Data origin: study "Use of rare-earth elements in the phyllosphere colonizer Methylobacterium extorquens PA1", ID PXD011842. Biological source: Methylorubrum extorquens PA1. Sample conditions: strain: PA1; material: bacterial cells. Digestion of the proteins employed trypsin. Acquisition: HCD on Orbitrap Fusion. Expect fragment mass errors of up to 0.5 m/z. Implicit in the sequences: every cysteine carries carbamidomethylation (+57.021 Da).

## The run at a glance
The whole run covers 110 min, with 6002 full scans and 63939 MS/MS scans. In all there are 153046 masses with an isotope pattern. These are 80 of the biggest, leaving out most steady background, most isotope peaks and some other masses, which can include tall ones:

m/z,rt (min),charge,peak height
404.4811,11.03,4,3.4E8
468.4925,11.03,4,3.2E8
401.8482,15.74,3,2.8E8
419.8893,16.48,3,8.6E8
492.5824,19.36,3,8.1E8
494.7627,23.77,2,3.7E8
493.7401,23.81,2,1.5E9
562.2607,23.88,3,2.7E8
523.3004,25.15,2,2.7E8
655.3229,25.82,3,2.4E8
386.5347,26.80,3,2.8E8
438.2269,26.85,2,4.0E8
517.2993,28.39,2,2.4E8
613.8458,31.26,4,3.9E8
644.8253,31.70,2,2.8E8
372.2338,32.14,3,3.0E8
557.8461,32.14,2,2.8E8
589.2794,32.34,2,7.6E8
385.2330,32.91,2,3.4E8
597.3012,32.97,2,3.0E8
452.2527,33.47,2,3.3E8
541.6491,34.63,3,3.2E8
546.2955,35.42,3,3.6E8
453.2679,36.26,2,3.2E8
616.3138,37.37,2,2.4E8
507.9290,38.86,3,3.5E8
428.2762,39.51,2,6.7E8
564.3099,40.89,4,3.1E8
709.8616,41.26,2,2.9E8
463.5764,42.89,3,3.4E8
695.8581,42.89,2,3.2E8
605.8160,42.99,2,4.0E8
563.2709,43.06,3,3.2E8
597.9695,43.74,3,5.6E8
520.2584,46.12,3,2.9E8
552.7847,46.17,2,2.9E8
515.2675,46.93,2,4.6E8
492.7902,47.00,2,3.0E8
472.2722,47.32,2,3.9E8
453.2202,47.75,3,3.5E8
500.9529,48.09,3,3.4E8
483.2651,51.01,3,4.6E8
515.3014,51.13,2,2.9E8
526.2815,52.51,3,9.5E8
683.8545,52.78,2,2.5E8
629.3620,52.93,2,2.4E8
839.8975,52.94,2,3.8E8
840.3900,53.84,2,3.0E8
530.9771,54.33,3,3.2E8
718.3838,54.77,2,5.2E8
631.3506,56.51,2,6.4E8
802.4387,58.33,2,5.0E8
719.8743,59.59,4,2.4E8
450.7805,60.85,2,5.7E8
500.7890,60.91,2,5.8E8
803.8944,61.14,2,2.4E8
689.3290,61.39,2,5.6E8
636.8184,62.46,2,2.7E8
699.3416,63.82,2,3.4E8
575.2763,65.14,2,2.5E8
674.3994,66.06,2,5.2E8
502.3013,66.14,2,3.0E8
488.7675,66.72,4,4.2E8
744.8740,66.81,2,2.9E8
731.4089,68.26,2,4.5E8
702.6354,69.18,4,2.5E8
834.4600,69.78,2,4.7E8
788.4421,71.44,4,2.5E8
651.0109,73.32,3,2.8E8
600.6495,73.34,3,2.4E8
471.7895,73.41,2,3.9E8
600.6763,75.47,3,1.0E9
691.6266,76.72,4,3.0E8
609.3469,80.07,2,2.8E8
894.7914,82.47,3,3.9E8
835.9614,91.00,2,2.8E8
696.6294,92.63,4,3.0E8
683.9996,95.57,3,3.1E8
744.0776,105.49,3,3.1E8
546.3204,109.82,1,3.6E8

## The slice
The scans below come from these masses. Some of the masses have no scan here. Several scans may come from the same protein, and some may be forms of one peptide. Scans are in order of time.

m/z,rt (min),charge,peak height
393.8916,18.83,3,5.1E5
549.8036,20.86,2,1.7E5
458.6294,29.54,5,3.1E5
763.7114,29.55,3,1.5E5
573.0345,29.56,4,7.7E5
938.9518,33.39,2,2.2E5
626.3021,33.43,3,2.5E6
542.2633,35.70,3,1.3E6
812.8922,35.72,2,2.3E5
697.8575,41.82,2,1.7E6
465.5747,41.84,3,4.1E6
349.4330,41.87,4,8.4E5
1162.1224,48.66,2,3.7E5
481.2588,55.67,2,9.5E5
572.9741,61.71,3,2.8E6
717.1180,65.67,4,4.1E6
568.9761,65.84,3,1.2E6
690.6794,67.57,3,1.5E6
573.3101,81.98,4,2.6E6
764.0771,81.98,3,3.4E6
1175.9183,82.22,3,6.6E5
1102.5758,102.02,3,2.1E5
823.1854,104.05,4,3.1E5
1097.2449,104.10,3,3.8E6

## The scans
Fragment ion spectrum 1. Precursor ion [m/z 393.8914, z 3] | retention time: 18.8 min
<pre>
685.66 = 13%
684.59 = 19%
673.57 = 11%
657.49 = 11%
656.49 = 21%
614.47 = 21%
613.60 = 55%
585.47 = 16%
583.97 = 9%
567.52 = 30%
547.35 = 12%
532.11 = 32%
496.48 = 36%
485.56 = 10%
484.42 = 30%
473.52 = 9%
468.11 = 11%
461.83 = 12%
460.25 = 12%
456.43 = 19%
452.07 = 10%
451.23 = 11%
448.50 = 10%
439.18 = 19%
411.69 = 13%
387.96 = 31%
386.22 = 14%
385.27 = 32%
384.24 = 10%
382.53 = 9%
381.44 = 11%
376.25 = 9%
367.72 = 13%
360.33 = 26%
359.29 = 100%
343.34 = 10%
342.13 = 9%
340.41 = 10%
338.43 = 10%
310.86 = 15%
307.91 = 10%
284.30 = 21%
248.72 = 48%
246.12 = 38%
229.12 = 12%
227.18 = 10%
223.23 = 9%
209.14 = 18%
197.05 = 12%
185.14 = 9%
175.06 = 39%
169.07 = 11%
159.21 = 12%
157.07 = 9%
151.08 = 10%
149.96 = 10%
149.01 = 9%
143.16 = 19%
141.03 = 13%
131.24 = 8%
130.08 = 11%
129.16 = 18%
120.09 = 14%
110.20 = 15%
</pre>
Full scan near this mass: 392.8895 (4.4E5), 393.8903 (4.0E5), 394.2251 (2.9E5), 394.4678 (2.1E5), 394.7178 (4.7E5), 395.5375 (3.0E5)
Candidates:
#1 RVEVEAHLAR, 0.99
Peak labels: {"110.20": "H immonium", "175.06": "y_1", "246.12": "y_2", "248.72": "y_4^2", "284.30": "y_5^2", "359.29": "y_3", "360.33": "y_3 iso1", "385.27": "b_3", "387.96": "precursor-H2O^3", "411.69": "b_7^2", "468.11": "b_8^2", "484.42": "b_4", "485.56": "b_4 iso1", "496.48": "y_4", "567.52": "y_5", "613.60": "b_5", "614.47": "b_5 iso1", "684.59": "b_6"}

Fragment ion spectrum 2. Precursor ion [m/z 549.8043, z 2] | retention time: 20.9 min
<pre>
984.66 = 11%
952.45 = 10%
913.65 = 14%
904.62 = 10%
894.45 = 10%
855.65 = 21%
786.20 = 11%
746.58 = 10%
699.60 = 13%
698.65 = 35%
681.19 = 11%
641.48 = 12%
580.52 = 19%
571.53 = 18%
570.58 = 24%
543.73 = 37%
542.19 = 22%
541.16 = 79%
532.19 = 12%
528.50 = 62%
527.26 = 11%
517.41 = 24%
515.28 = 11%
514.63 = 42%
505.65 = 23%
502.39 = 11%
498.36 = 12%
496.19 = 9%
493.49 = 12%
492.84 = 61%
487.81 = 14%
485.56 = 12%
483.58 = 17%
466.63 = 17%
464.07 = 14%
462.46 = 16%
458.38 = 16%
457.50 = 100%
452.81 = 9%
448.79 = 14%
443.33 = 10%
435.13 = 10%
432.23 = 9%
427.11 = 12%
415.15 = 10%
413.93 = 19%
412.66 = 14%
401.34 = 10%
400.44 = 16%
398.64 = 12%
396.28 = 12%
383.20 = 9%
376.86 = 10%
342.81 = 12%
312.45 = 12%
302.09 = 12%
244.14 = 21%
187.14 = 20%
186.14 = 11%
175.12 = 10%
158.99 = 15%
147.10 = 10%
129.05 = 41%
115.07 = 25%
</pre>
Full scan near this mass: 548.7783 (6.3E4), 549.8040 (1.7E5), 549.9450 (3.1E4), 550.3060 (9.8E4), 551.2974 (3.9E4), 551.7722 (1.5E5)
Candidates:
#1 (carb)-AASQQLGRPK, 0.85
Peak labels: {"186.14": "b_2", "400.44": "y_3", "401.34": "b_4", "413.93": "y_7^2", "457.50": "y_4", "458.38": "y_4 iso1", "492.84": "y_9^2", "541.16": "precursor-H2O^2", "570.58": "y_5", "698.65": "y_6", "855.65": "b_8", "913.65": "y_8", "984.66": "y_9"}

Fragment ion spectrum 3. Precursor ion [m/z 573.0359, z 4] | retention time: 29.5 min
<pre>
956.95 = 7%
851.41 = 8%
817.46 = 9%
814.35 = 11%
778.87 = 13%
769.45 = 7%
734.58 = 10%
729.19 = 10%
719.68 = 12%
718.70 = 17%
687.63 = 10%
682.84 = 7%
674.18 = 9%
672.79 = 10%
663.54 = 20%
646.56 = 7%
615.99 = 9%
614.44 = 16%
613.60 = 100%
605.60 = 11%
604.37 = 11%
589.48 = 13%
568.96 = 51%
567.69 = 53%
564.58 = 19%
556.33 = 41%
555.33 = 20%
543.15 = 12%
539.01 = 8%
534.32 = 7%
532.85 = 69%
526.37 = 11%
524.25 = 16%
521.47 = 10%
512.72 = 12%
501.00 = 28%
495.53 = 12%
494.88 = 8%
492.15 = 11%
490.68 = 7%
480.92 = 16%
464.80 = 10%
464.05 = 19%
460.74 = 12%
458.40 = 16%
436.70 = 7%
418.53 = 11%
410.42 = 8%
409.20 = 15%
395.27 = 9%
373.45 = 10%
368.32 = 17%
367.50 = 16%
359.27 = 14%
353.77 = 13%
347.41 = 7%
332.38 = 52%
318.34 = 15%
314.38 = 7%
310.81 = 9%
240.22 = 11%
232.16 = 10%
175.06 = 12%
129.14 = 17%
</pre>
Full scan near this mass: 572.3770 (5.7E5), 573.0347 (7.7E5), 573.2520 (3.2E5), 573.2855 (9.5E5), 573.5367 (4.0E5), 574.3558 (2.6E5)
Candidates:
#1 AANRIHATNDPSDHAEMVAIR, 0.99
Peak labels: {"175.06": "y_1", "240.22": "b_3-NH3", "332.38": "b_6^2", "359.27": "y_3", "395.27": "b_4-H2O or y_7^2", "418.53": "b_8^2", "458.40": "y_4", "464.05": "y_8^2", "521.47": "y_9^2", "526.37": "b_5", "532.85": "b_10^2", "567.69": "b_16^3", "568.96": "precursor-H2O^4", "589.48": "y_5", "613.60": "y_11^2", "646.56": "b_6-NH3", "663.54": "b_6", "718.70": "y_6", "734.58": "b_7", "769.45": "y_14-H2O^2", "814.35": "y_15^2", "817.46": "b_8-H2O", "956.95": "b_18-H2O^2"}

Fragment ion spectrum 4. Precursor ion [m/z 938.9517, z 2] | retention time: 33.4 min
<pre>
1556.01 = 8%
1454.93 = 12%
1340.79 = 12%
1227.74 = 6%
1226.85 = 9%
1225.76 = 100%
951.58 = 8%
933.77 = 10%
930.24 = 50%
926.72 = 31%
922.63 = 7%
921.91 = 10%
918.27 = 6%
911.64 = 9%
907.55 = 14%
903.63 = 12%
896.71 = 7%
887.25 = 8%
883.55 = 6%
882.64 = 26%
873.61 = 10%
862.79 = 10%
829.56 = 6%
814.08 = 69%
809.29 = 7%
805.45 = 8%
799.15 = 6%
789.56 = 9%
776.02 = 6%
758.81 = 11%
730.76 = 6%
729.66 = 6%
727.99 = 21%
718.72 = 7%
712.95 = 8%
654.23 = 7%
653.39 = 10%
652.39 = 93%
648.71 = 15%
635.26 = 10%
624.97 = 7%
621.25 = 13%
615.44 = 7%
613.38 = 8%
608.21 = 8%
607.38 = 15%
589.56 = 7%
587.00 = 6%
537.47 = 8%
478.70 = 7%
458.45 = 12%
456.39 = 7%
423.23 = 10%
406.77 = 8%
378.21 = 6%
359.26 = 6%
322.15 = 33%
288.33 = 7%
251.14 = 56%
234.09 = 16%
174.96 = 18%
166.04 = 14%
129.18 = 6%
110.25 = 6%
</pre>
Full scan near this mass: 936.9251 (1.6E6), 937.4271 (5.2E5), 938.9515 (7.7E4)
Against scan 3, the neutral mass is about 412.23 Da lighter. Shared peaks include scan 3's y_1, y_3, y_4, y_5, y_11^2 and y_15^2. Moved by the same mass: scan 3's b_6 to 251.14 (b_2 here), b_7 to 322.15 (b_3 here).
Candidates:
#1 IHATNDPSDHAEMVAIR, 0.99
Peak labels: {"110.25": "H immonium", "174.96": "y_1", "251.14": "b_2", "288.33": "y_2", "322.15": "b_3", "359.26": "y_3", "423.23": "b_4", "458.45": "y_4", "537.47": "b_5", "589.56": "y_5", "613.38": "y_11^2", "635.26": "b_6-NH3", "652.39": "b_6", "653.39": "b_6 iso1", "727.99": "y_13^2", "789.56": "y_7", "814.08": "y_15^2", "873.61": "y_16-H2O^2", "882.64": "y_16^2", "926.72": "y_8", "930.24": "precursor-H2O^2", "951.58": "b_9", "1225.76": "y_11", "1226.85": "y_11 iso1", "1340.79": "y_12", "1454.93": "y_13", "1556.01": "y_14"}

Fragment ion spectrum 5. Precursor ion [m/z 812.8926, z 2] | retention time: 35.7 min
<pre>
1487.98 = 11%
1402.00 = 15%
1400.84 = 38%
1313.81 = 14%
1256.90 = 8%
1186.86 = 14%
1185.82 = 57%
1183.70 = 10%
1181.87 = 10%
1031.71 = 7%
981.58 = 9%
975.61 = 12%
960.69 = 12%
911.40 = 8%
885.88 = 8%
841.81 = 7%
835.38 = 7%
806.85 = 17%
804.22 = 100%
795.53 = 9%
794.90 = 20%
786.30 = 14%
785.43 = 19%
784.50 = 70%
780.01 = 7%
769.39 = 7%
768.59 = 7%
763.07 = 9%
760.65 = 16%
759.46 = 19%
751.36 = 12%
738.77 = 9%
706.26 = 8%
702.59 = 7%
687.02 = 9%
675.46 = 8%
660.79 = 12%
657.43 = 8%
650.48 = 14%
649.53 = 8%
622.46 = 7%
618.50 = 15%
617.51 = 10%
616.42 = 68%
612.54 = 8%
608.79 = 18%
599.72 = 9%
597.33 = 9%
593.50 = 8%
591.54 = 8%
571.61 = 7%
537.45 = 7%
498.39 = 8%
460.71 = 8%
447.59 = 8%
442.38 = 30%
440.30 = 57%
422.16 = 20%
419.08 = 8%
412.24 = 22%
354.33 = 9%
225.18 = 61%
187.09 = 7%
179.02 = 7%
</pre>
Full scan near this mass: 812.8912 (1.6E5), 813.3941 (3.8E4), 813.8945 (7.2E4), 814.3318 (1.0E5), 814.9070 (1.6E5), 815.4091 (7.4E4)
Candidates:
#1 HSSGAPLSEGMEPVAR, 0.99
Peak labels: {"225.18": "b_2", "412.24": "a_5", "422.16": "b_5-H2O", "440.30": "b_5", "442.38": "y_4", "537.45": "b_6", "571.61": "y_5", "593.50": "y_11^2", "622.46": "a_7", "650.48": "b_7", "657.43": "y_13^2", "702.59": "y_6", "759.46": "y_7", "804.22": "precursor-H2O^2", "975.61": "y_9", "1183.70": "b_12", "1185.82": "y_11", "1186.86": "y_11 iso1", "1256.90": "y_12", "1313.81": "y_13", "1400.84": "y_14", "1402.00": "y_14 iso1", "1487.98": "y_15"}

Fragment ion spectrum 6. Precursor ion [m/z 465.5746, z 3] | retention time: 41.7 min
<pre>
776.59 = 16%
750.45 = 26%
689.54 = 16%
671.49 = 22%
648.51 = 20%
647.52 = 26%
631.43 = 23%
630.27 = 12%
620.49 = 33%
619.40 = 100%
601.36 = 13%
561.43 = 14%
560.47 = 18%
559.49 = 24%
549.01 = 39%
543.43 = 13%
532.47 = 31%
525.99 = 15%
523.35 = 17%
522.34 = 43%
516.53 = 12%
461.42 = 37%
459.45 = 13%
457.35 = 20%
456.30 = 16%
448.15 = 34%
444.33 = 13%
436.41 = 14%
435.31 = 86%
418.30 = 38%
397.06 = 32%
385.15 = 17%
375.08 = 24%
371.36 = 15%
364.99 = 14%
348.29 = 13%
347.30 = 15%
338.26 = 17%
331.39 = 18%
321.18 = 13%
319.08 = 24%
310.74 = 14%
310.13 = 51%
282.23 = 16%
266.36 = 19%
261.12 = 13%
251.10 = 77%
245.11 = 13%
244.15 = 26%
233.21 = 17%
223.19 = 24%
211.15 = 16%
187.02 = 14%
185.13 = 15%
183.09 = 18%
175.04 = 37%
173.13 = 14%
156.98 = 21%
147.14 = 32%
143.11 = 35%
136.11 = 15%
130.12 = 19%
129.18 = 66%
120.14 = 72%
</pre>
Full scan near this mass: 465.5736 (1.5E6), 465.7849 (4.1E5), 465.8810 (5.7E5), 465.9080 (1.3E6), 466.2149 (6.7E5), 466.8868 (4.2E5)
Candidates:
#1 HLPLADEPSPYR, 0.99
Peak labels: {"136.11": "Y immonium", "175.04": "y_1", "223.19": "a_2", "233.21": "b_2-H2O", "251.10": "b_2", "338.26": "y_2", "375.08": "y_6^2", "435.31": "y_3", "436.41": "y_3 iso1", "461.42": "b_4", "522.34": "y_4", "523.35": "y_4 iso1", "532.47": "b_5", "601.36": "y_5-H2O", "619.40": "y_5", "620.49": "y_5 iso1", "647.52": "b_6", "776.59": "b_7"}

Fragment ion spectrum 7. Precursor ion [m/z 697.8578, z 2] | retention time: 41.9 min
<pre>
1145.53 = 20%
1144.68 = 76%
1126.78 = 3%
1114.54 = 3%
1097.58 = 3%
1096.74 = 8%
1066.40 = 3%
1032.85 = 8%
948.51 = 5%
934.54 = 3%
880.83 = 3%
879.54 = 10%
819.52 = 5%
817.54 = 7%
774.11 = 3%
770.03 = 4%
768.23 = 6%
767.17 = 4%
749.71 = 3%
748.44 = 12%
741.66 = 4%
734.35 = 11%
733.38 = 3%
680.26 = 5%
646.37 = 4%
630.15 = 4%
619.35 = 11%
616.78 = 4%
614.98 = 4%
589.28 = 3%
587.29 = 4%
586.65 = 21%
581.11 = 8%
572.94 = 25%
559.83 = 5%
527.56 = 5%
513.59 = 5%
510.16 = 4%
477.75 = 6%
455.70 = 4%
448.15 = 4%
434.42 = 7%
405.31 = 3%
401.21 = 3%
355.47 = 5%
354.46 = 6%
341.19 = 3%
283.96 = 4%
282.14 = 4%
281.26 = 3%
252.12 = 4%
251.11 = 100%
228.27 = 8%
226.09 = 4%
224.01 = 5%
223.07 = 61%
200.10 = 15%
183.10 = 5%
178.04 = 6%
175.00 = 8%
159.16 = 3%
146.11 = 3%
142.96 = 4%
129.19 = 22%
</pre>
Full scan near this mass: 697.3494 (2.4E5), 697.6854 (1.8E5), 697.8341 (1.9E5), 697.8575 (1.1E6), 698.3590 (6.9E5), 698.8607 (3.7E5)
The same neutral mass as scan 6, in a different charge state and at about the same time. The peaks in common include scan 6's b_2, y_1 and y_5.
Candidates:
#1 HLPLADEPSPYR, 0.90
Peak labels: {"175.00": "y_1", "223.07": "a_2", "251.11": "b_2", "572.94": "y_10^2", "619.35": "y_5", "748.44": "y_6", "934.54": "y_8", "1144.68": "y_10", "1145.53": "y_10 iso1"}

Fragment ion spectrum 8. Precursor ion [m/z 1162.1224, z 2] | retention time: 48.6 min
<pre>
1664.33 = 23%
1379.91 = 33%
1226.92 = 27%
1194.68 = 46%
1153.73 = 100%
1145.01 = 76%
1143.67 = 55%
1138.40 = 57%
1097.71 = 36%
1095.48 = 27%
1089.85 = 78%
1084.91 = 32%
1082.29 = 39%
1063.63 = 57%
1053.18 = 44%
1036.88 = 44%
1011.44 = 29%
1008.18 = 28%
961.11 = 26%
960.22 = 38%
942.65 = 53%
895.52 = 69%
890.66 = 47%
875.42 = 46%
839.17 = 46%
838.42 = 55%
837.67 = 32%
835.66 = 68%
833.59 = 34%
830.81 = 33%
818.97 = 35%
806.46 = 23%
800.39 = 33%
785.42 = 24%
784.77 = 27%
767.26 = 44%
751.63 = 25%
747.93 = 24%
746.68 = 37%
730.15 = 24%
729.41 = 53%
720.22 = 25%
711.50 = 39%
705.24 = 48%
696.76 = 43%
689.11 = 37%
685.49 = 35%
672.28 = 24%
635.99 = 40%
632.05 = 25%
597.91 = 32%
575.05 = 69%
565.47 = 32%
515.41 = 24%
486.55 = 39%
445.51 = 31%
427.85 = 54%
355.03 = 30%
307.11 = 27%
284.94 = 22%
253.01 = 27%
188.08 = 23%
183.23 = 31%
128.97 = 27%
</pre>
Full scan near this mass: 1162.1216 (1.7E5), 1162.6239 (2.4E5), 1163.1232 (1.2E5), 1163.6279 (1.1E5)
Candidates: no reliable match

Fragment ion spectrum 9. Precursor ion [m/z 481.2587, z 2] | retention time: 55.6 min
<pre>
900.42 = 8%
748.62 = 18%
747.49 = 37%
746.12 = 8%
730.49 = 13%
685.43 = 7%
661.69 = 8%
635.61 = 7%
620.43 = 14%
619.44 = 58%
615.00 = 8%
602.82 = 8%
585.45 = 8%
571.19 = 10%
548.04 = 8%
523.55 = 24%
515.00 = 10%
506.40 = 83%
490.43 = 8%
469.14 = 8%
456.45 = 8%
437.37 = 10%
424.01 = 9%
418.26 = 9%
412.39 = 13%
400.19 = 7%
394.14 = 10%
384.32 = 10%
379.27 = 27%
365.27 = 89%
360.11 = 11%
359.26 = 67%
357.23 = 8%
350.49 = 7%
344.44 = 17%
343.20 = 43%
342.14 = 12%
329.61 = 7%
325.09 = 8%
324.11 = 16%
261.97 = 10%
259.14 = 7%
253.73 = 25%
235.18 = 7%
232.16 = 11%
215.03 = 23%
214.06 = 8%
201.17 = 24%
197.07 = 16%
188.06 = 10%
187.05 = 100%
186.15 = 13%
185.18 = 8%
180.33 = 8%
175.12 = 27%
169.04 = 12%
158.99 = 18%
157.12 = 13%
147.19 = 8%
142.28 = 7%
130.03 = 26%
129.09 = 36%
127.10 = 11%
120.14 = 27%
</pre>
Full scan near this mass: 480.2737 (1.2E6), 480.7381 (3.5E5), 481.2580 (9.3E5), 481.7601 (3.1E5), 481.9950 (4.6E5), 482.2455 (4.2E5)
Candidates:
#1 DVQIFPSR, 0.99
Peak labels: {"120.14": "F immonium", "157.12": "y_1-H2O", "175.12": "y_1", "187.05": "a_2", "197.07": "b_2-H2O", "215.03": "b_2", "253.73": "y_4^2", "343.20": "b_3", "359.26": "y_3", "360.11": "y_3 iso1", "365.27": "y_6-H2O^2", "424.01": "y_7^2", "506.40": "y_4", "585.45": "b_5-H2O", "619.44": "y_5", "620.43": "y_5 iso1", "747.49": "y_6", "748.62": "y_6 iso1"}

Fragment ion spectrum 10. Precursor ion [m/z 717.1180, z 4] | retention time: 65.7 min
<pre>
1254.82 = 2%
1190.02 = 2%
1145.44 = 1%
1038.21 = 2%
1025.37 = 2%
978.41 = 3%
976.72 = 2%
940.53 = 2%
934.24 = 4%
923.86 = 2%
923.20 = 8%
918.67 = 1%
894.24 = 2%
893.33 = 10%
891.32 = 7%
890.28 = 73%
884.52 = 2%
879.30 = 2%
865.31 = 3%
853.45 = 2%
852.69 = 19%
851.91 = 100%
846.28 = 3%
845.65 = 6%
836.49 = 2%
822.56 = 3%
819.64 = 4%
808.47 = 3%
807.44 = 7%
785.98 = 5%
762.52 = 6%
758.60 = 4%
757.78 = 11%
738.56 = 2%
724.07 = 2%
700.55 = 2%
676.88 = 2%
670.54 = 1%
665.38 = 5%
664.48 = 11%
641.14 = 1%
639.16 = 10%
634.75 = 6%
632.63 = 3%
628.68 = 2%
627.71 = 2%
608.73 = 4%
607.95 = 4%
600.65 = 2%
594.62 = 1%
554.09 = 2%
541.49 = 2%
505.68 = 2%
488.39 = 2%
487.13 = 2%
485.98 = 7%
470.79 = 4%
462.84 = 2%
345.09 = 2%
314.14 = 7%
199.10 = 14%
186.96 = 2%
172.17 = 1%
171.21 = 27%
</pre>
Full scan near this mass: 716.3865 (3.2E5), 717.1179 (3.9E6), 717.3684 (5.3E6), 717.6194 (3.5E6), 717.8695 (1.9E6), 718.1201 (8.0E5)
Candidates:
#1 VVDPTAGRDAVGDVWIEDGRVVAPSER, 0.99
Peak labels: {"171.21": "a_2", "199.10": "b_2", "314.14": "b_3", "485.98": "y_9^2", "607.95": "y_11^2", "664.48": "y_12^2", "676.88": "b_14^2", "757.78": "y_13^2", "851.91": "y_24^3", "893.33": "b_9-H2O or y_16^2"}

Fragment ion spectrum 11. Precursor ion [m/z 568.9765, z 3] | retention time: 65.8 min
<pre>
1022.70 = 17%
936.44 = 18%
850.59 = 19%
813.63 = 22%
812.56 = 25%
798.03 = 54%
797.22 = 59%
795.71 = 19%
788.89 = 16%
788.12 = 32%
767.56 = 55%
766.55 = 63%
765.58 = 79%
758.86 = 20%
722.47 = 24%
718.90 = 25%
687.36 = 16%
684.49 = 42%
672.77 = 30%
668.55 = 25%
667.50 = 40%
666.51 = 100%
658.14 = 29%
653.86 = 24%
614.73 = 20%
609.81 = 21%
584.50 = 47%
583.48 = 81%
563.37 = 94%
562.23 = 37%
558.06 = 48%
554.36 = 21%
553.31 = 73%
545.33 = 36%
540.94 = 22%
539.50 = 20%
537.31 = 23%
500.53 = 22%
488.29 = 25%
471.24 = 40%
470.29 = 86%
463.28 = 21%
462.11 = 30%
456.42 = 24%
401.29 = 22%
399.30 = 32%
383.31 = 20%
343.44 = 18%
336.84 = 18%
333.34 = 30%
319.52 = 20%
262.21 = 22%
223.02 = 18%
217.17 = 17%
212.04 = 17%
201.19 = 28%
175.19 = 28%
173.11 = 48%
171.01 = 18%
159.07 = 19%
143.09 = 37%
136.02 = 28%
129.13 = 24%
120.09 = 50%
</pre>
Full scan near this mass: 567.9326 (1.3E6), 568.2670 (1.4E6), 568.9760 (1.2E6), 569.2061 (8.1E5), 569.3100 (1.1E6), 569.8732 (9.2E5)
Candidates:
#1 (pyro)-QAVRDLVQQTLAHSR, 0.99
Peak labels: {"175.19": "y_1", "262.21": "y_2", "383.31": "b_7^2", "399.30": "y_3", "470.29": "y_4", "553.31": "b_5", "554.36": "b_5 iso1", "562.23": "b_10^2", "563.37": "precursor-H2O^3", "583.48": "y_5", "653.86": "b_12^2", "666.51": "b_6", "667.50": "b_6 iso1", "684.49": "y_6", "722.47": "b_13^2", "765.58": "b_7", "812.56": "y_7"}

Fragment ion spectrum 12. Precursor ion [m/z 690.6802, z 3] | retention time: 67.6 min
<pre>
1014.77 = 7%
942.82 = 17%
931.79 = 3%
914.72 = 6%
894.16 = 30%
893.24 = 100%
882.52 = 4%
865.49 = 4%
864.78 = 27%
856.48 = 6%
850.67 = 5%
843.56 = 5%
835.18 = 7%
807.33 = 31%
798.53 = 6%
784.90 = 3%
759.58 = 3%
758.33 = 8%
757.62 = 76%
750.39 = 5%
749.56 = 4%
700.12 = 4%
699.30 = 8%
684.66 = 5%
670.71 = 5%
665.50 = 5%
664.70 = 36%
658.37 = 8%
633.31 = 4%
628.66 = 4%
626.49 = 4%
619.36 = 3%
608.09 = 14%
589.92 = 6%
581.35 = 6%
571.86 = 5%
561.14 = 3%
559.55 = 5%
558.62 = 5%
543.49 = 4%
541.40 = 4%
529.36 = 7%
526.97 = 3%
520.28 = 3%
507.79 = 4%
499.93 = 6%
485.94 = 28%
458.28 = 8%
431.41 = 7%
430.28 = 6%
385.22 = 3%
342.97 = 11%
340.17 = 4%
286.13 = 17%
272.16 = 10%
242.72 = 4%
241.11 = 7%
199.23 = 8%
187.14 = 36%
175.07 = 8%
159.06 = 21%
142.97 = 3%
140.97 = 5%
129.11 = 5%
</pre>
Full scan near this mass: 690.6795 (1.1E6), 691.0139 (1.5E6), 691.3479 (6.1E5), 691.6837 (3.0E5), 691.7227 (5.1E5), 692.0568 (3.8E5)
Against scan 10, the neutral mass is about 795.42 Da lighter. Recurring here: that scan's y_9^2, y_11^2 and y_12^2.
Candidates:
#1 DAVGDVWIEDGRVVAPSER, 0.99
Peak labels: {"159.06": "W immonium", "175.07": "y_1", "187.14": "b_2", "286.13": "b_3", "342.97": "b_4", "458.28": "b_5", "485.94": "y_9^2", "543.49": "y_10^2", "608.09": "y_11^2", "658.37": "y_6", "664.70": "y_12^2", "757.62": "y_13^2 or y_7", "807.33": "y_14^2", "856.48": "b_8", "864.78": "y_15^2", "893.24": "y_16^2", "942.82": "y_17^2"}

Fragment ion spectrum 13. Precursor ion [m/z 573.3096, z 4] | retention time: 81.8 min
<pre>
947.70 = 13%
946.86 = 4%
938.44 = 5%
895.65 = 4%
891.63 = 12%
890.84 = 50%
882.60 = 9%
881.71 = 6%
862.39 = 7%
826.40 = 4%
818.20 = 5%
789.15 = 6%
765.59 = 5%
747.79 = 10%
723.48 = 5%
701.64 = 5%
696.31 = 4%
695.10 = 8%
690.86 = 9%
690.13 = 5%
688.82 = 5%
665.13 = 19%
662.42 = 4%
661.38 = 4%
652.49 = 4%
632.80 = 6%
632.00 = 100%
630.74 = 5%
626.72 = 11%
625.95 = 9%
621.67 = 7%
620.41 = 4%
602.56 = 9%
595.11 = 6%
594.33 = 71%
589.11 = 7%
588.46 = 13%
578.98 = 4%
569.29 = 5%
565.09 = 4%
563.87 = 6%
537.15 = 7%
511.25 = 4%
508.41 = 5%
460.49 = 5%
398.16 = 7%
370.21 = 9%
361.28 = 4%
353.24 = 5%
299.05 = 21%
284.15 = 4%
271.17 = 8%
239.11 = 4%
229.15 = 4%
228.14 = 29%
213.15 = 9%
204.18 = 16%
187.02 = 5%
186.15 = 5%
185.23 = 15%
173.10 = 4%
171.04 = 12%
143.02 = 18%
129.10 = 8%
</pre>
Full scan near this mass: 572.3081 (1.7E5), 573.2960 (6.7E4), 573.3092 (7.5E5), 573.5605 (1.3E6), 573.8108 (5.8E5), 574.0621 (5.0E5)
Candidates:
#1 GGLAVLGNDDHLLQLLRDGEGK, 0.99
Peak labels: {"129.10": "y_1-H2O", "204.18": "y_2", "228.14": "b_3", "299.05": "b_4", "370.21": "a_5", "398.16": "b_5", "511.25": "b_6", "594.33": "y_16^3", "632.00": "y_17^3", "661.38": "y_6", "690.13": "y_12^2", "747.79": "y_13^2", "890.84": "y_16^2"}

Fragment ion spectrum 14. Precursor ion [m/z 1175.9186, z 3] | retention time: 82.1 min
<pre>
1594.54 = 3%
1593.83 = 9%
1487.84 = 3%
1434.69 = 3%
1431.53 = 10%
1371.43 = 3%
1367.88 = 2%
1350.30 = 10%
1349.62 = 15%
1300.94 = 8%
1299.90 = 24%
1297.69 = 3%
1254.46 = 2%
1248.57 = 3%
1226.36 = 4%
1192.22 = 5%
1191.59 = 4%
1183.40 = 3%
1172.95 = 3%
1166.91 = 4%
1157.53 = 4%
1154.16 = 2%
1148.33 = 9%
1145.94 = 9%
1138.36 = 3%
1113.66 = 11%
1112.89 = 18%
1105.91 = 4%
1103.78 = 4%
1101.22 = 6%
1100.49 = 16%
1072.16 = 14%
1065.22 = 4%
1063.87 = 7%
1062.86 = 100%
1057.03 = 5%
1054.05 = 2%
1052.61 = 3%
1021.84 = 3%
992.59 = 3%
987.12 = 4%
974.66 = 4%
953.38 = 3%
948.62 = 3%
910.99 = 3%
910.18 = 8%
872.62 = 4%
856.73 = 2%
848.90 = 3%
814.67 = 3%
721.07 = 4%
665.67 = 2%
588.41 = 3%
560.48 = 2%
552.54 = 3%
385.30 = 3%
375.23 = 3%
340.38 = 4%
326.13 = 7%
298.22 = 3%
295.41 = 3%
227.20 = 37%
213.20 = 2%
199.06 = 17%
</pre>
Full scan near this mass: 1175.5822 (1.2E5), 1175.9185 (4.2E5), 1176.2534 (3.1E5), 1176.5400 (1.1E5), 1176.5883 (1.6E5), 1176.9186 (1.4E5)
Candidates:
#1 LLLPDLYVSESAPN(deam)GHPFAHAGGSGSWIGANYAR, 0.30
#2 LLLPDLYVSESAPNGHPFAHAGGSGSWIGAN(deam)YAR, 0.15
#3 LLLPDLYVSESAPNGHPFAHAGGSGSWIGANYAR at M+1, 0.05
Peak labels for the leading candidate: {"199.06": "a_2", "227.20": "b_2", "326.13": "y_6^2", "340.38": "b_3", "552.54": "b_5", "910.18": "y_18^2", "1062.86": "y_31^3", "1100.49": "y_32^3", "1112.89": "y_22^2", "1148.33": "y_23^2", "1192.22": "y_24^2", "1299.90": "y_26^2", "1349.62": "y_27^2 or y_14-NH3", "1431.53": "y_28^2", "1487.84": "y_29^2", "1593.83": "y_31^2"}

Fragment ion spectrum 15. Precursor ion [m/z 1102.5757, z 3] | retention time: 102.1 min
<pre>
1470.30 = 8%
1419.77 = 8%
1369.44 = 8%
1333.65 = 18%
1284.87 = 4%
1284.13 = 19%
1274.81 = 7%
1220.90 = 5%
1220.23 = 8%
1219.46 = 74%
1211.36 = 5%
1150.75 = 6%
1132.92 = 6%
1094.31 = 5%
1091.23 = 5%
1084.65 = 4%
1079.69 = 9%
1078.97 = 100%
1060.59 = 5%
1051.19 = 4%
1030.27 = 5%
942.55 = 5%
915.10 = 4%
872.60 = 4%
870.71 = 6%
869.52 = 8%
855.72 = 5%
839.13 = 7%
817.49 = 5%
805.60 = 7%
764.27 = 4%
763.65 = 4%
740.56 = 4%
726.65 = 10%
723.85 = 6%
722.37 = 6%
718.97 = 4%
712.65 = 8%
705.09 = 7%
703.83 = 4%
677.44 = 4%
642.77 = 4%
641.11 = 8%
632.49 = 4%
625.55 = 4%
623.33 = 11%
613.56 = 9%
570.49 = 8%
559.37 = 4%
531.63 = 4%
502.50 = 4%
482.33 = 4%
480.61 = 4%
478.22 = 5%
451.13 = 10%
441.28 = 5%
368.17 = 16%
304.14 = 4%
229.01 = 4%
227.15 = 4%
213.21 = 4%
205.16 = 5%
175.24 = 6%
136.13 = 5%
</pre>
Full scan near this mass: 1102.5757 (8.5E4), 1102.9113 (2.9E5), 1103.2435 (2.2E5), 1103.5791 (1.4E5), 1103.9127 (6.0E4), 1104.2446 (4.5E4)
Candidates:
#1 M(ox)GYTTAVEPALPPSNALATHLELADIPLLDR, 0.90
Peak labels: {"136.13": "Y immonium", "175.24": "y_1", "205.16": "b_2", "368.17": "b_3", "451.13": "b_4-H2O", "570.49": "b_5", "613.56": "y_5", "623.33": "b_6-H2O", "726.65": "y_6", "740.56": "b_7", "869.52": "b_8", "1030.27": "y_19^2", "1078.97": "y_20^2", "1150.75": "b_11", "1219.46": "y_23^2", "1284.13": "y_24^2", "1333.65": "y_25^2", "1419.77": "y_27^2"}

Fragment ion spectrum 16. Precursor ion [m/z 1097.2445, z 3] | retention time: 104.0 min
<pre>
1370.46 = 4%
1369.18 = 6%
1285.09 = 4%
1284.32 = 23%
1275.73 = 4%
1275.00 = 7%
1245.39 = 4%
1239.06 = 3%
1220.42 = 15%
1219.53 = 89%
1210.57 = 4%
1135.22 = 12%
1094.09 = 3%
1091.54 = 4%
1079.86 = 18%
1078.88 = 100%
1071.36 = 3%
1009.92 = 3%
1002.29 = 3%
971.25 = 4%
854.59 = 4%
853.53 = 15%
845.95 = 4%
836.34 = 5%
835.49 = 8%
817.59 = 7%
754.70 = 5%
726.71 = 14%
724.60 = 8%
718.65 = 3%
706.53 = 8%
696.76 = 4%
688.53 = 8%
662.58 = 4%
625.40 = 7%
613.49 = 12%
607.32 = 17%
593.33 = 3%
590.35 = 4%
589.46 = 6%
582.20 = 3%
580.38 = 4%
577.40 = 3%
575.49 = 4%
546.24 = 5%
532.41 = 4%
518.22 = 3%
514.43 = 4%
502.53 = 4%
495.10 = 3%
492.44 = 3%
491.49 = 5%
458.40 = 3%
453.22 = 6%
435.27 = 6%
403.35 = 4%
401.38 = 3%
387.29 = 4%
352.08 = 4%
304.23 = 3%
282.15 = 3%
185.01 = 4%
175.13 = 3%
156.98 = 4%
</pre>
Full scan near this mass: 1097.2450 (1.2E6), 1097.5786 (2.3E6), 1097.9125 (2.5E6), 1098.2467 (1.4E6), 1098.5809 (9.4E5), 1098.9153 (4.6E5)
Against scan 15, the neutral mass is about 15.99 Da lighter. Recurring here: that scan's y_1, y_5, y_6, y_20^2 and y_23^2. Moved by the same mass: that scan's b_7 to 724.60, b_8 to 853.53.
Candidates:
#1 MGYTTAVEPALPPSNALATHLELADIPLLDR, 0.90
Peak labels: {"175.13": "y_1", "403.35": "y_3", "435.27": "b_4-H2O", "453.22": "b_4", "607.32": "b_6-H2O", "613.49": "y_5", "625.40": "b_6", "706.53": "b_7-H2O", "724.60": "b_7", "726.71": "y_6", "835.49": "b_8-H2O", "836.34": "b_8-H2O iso1", "853.53": "b_8", "854.59": "b_8 iso1", "1078.88": "y_20^2", "1135.22": "y_21^2", "1219.53": "y_23^2"}

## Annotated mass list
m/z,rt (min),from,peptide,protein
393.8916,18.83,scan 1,RVEVEAHLAR,Anti-sigma factor (A0AAX3WIY1)
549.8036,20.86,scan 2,(carb)-AASQQLGRPK,Nucleoside deaminase (A0AAX3W9W5)
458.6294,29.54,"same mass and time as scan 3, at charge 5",AANRIHATNDPSDHAEMVAIR,Nucleoside deaminase (A0AAX3W9W5)
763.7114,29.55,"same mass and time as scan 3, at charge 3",AANRIHATNDPSDHAEMVAIR,Nucleoside deaminase (A0AAX3W9W5)
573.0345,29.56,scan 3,AANRIHATNDPSDHAEMVAIR,Nucleoside deaminase (A0AAX3W9W5)
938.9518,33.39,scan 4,IHATNDPSDHAEMVAIR,Nucleoside deaminase (A0AAX3W9W5)
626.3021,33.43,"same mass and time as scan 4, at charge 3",IHATNDPSDHAEMVAIR,Nucleoside deaminase (A0AAX3W9W5)
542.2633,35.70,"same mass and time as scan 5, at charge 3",HSSGAPLSEGMEPVAR,Anti-sigma factor (A0AAX3WIY1)
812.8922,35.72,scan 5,HSSGAPLSEGMEPVAR,Anti-sigma factor (A0AAX3WIY1)
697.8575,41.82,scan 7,HLPLADEPSPYR,Nucleoside deaminase (A0AAX3W9W5)
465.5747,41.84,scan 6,HLPLADEPSPYR,Nucleoside deaminase (A0AAX3W9W5)
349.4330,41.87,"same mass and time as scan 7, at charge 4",HLPLADEPSPYR,Nucleoside deaminase (A0AAX3W9W5)
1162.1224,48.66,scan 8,no label,-
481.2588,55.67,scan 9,DVQIFPSR,Anti-sigma factor (A0AAX3WIY1)
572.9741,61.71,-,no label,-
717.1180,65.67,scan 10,VVDPTAGRDAVGDVWIEDGRVVAPSER,Formylmethanofuran dehydrogenase subunit A (A0ABF7PFH0)
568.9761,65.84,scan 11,(pyro)-QAVRDLVQQTLAHSR,Formylmethanofuran dehydrogenase subunit A (A0ABF7PFH0)
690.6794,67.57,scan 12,DAVGDVWIEDGRVVAPSER,Formylmethanofuran dehydrogenase subunit A (A0ABF7PFH0)
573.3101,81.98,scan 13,GGLAVLGNDDHLLQLLRDGEGK,Formylmethanofuran dehydrogenase subunit A (A0ABF7PFH0)
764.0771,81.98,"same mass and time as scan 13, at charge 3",GGLAVLGNDDHLLQLLRDGEGK,Formylmethanofuran dehydrogenase subunit A (A0ABF7PFH0)
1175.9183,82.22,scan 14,LLLPDLYVSESAPN(deam)GHPFAHAGGSGSWIGANYAR (only a guess),"Formylmethanofuran dehydrogenase subunit A (A0ABF7PFH0), if the peptide is right"
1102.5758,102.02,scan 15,M(ox)GYTTAVEPALPPSNALATHLELADIPLLDR,Formylmethanofuran dehydrogenase subunit A (A0ABF7PFH0)
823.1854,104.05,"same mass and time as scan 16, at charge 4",MGYTTAVEPALPPSNALATHLELADIPLLDR,Formylmethanofuran dehydrogenase subunit A (A0ABF7PFH0)
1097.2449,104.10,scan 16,MGYTTAVEPALPPSNALATHLELADIPLLDR,Formylmethanofuran dehydrogenase subunit A (A0ABF7PFH0)

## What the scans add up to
- Scans 1, 5 and 9: 3 peptides of Anti-sigma factor (KEC54_08030, A0AAX3WIY1, Methylorubrum extorquens). These scans cover residues 23-32, 172-179 and 202-217 of its 256 residues.
- Scans 2, 3, 4, 6 and 7: 4 peptides of Nucleoside deaminase (KEC54_17360, A0AAX3W9W5, Methylorubrum extorquens). These scans cover residues 40-70 and 134-145 of its 153 residues.
- Scans 10, 11, 12, 13, 15 and 16: 5 peptides of Formylmethanofuran dehydrogenase subunit A (Mext_1826, A0ABF7PFH0, Methylorubrum extorquens). These scans cover residues 10-36 and 104-171 of its 548 residues. Scan 14 may belong here too.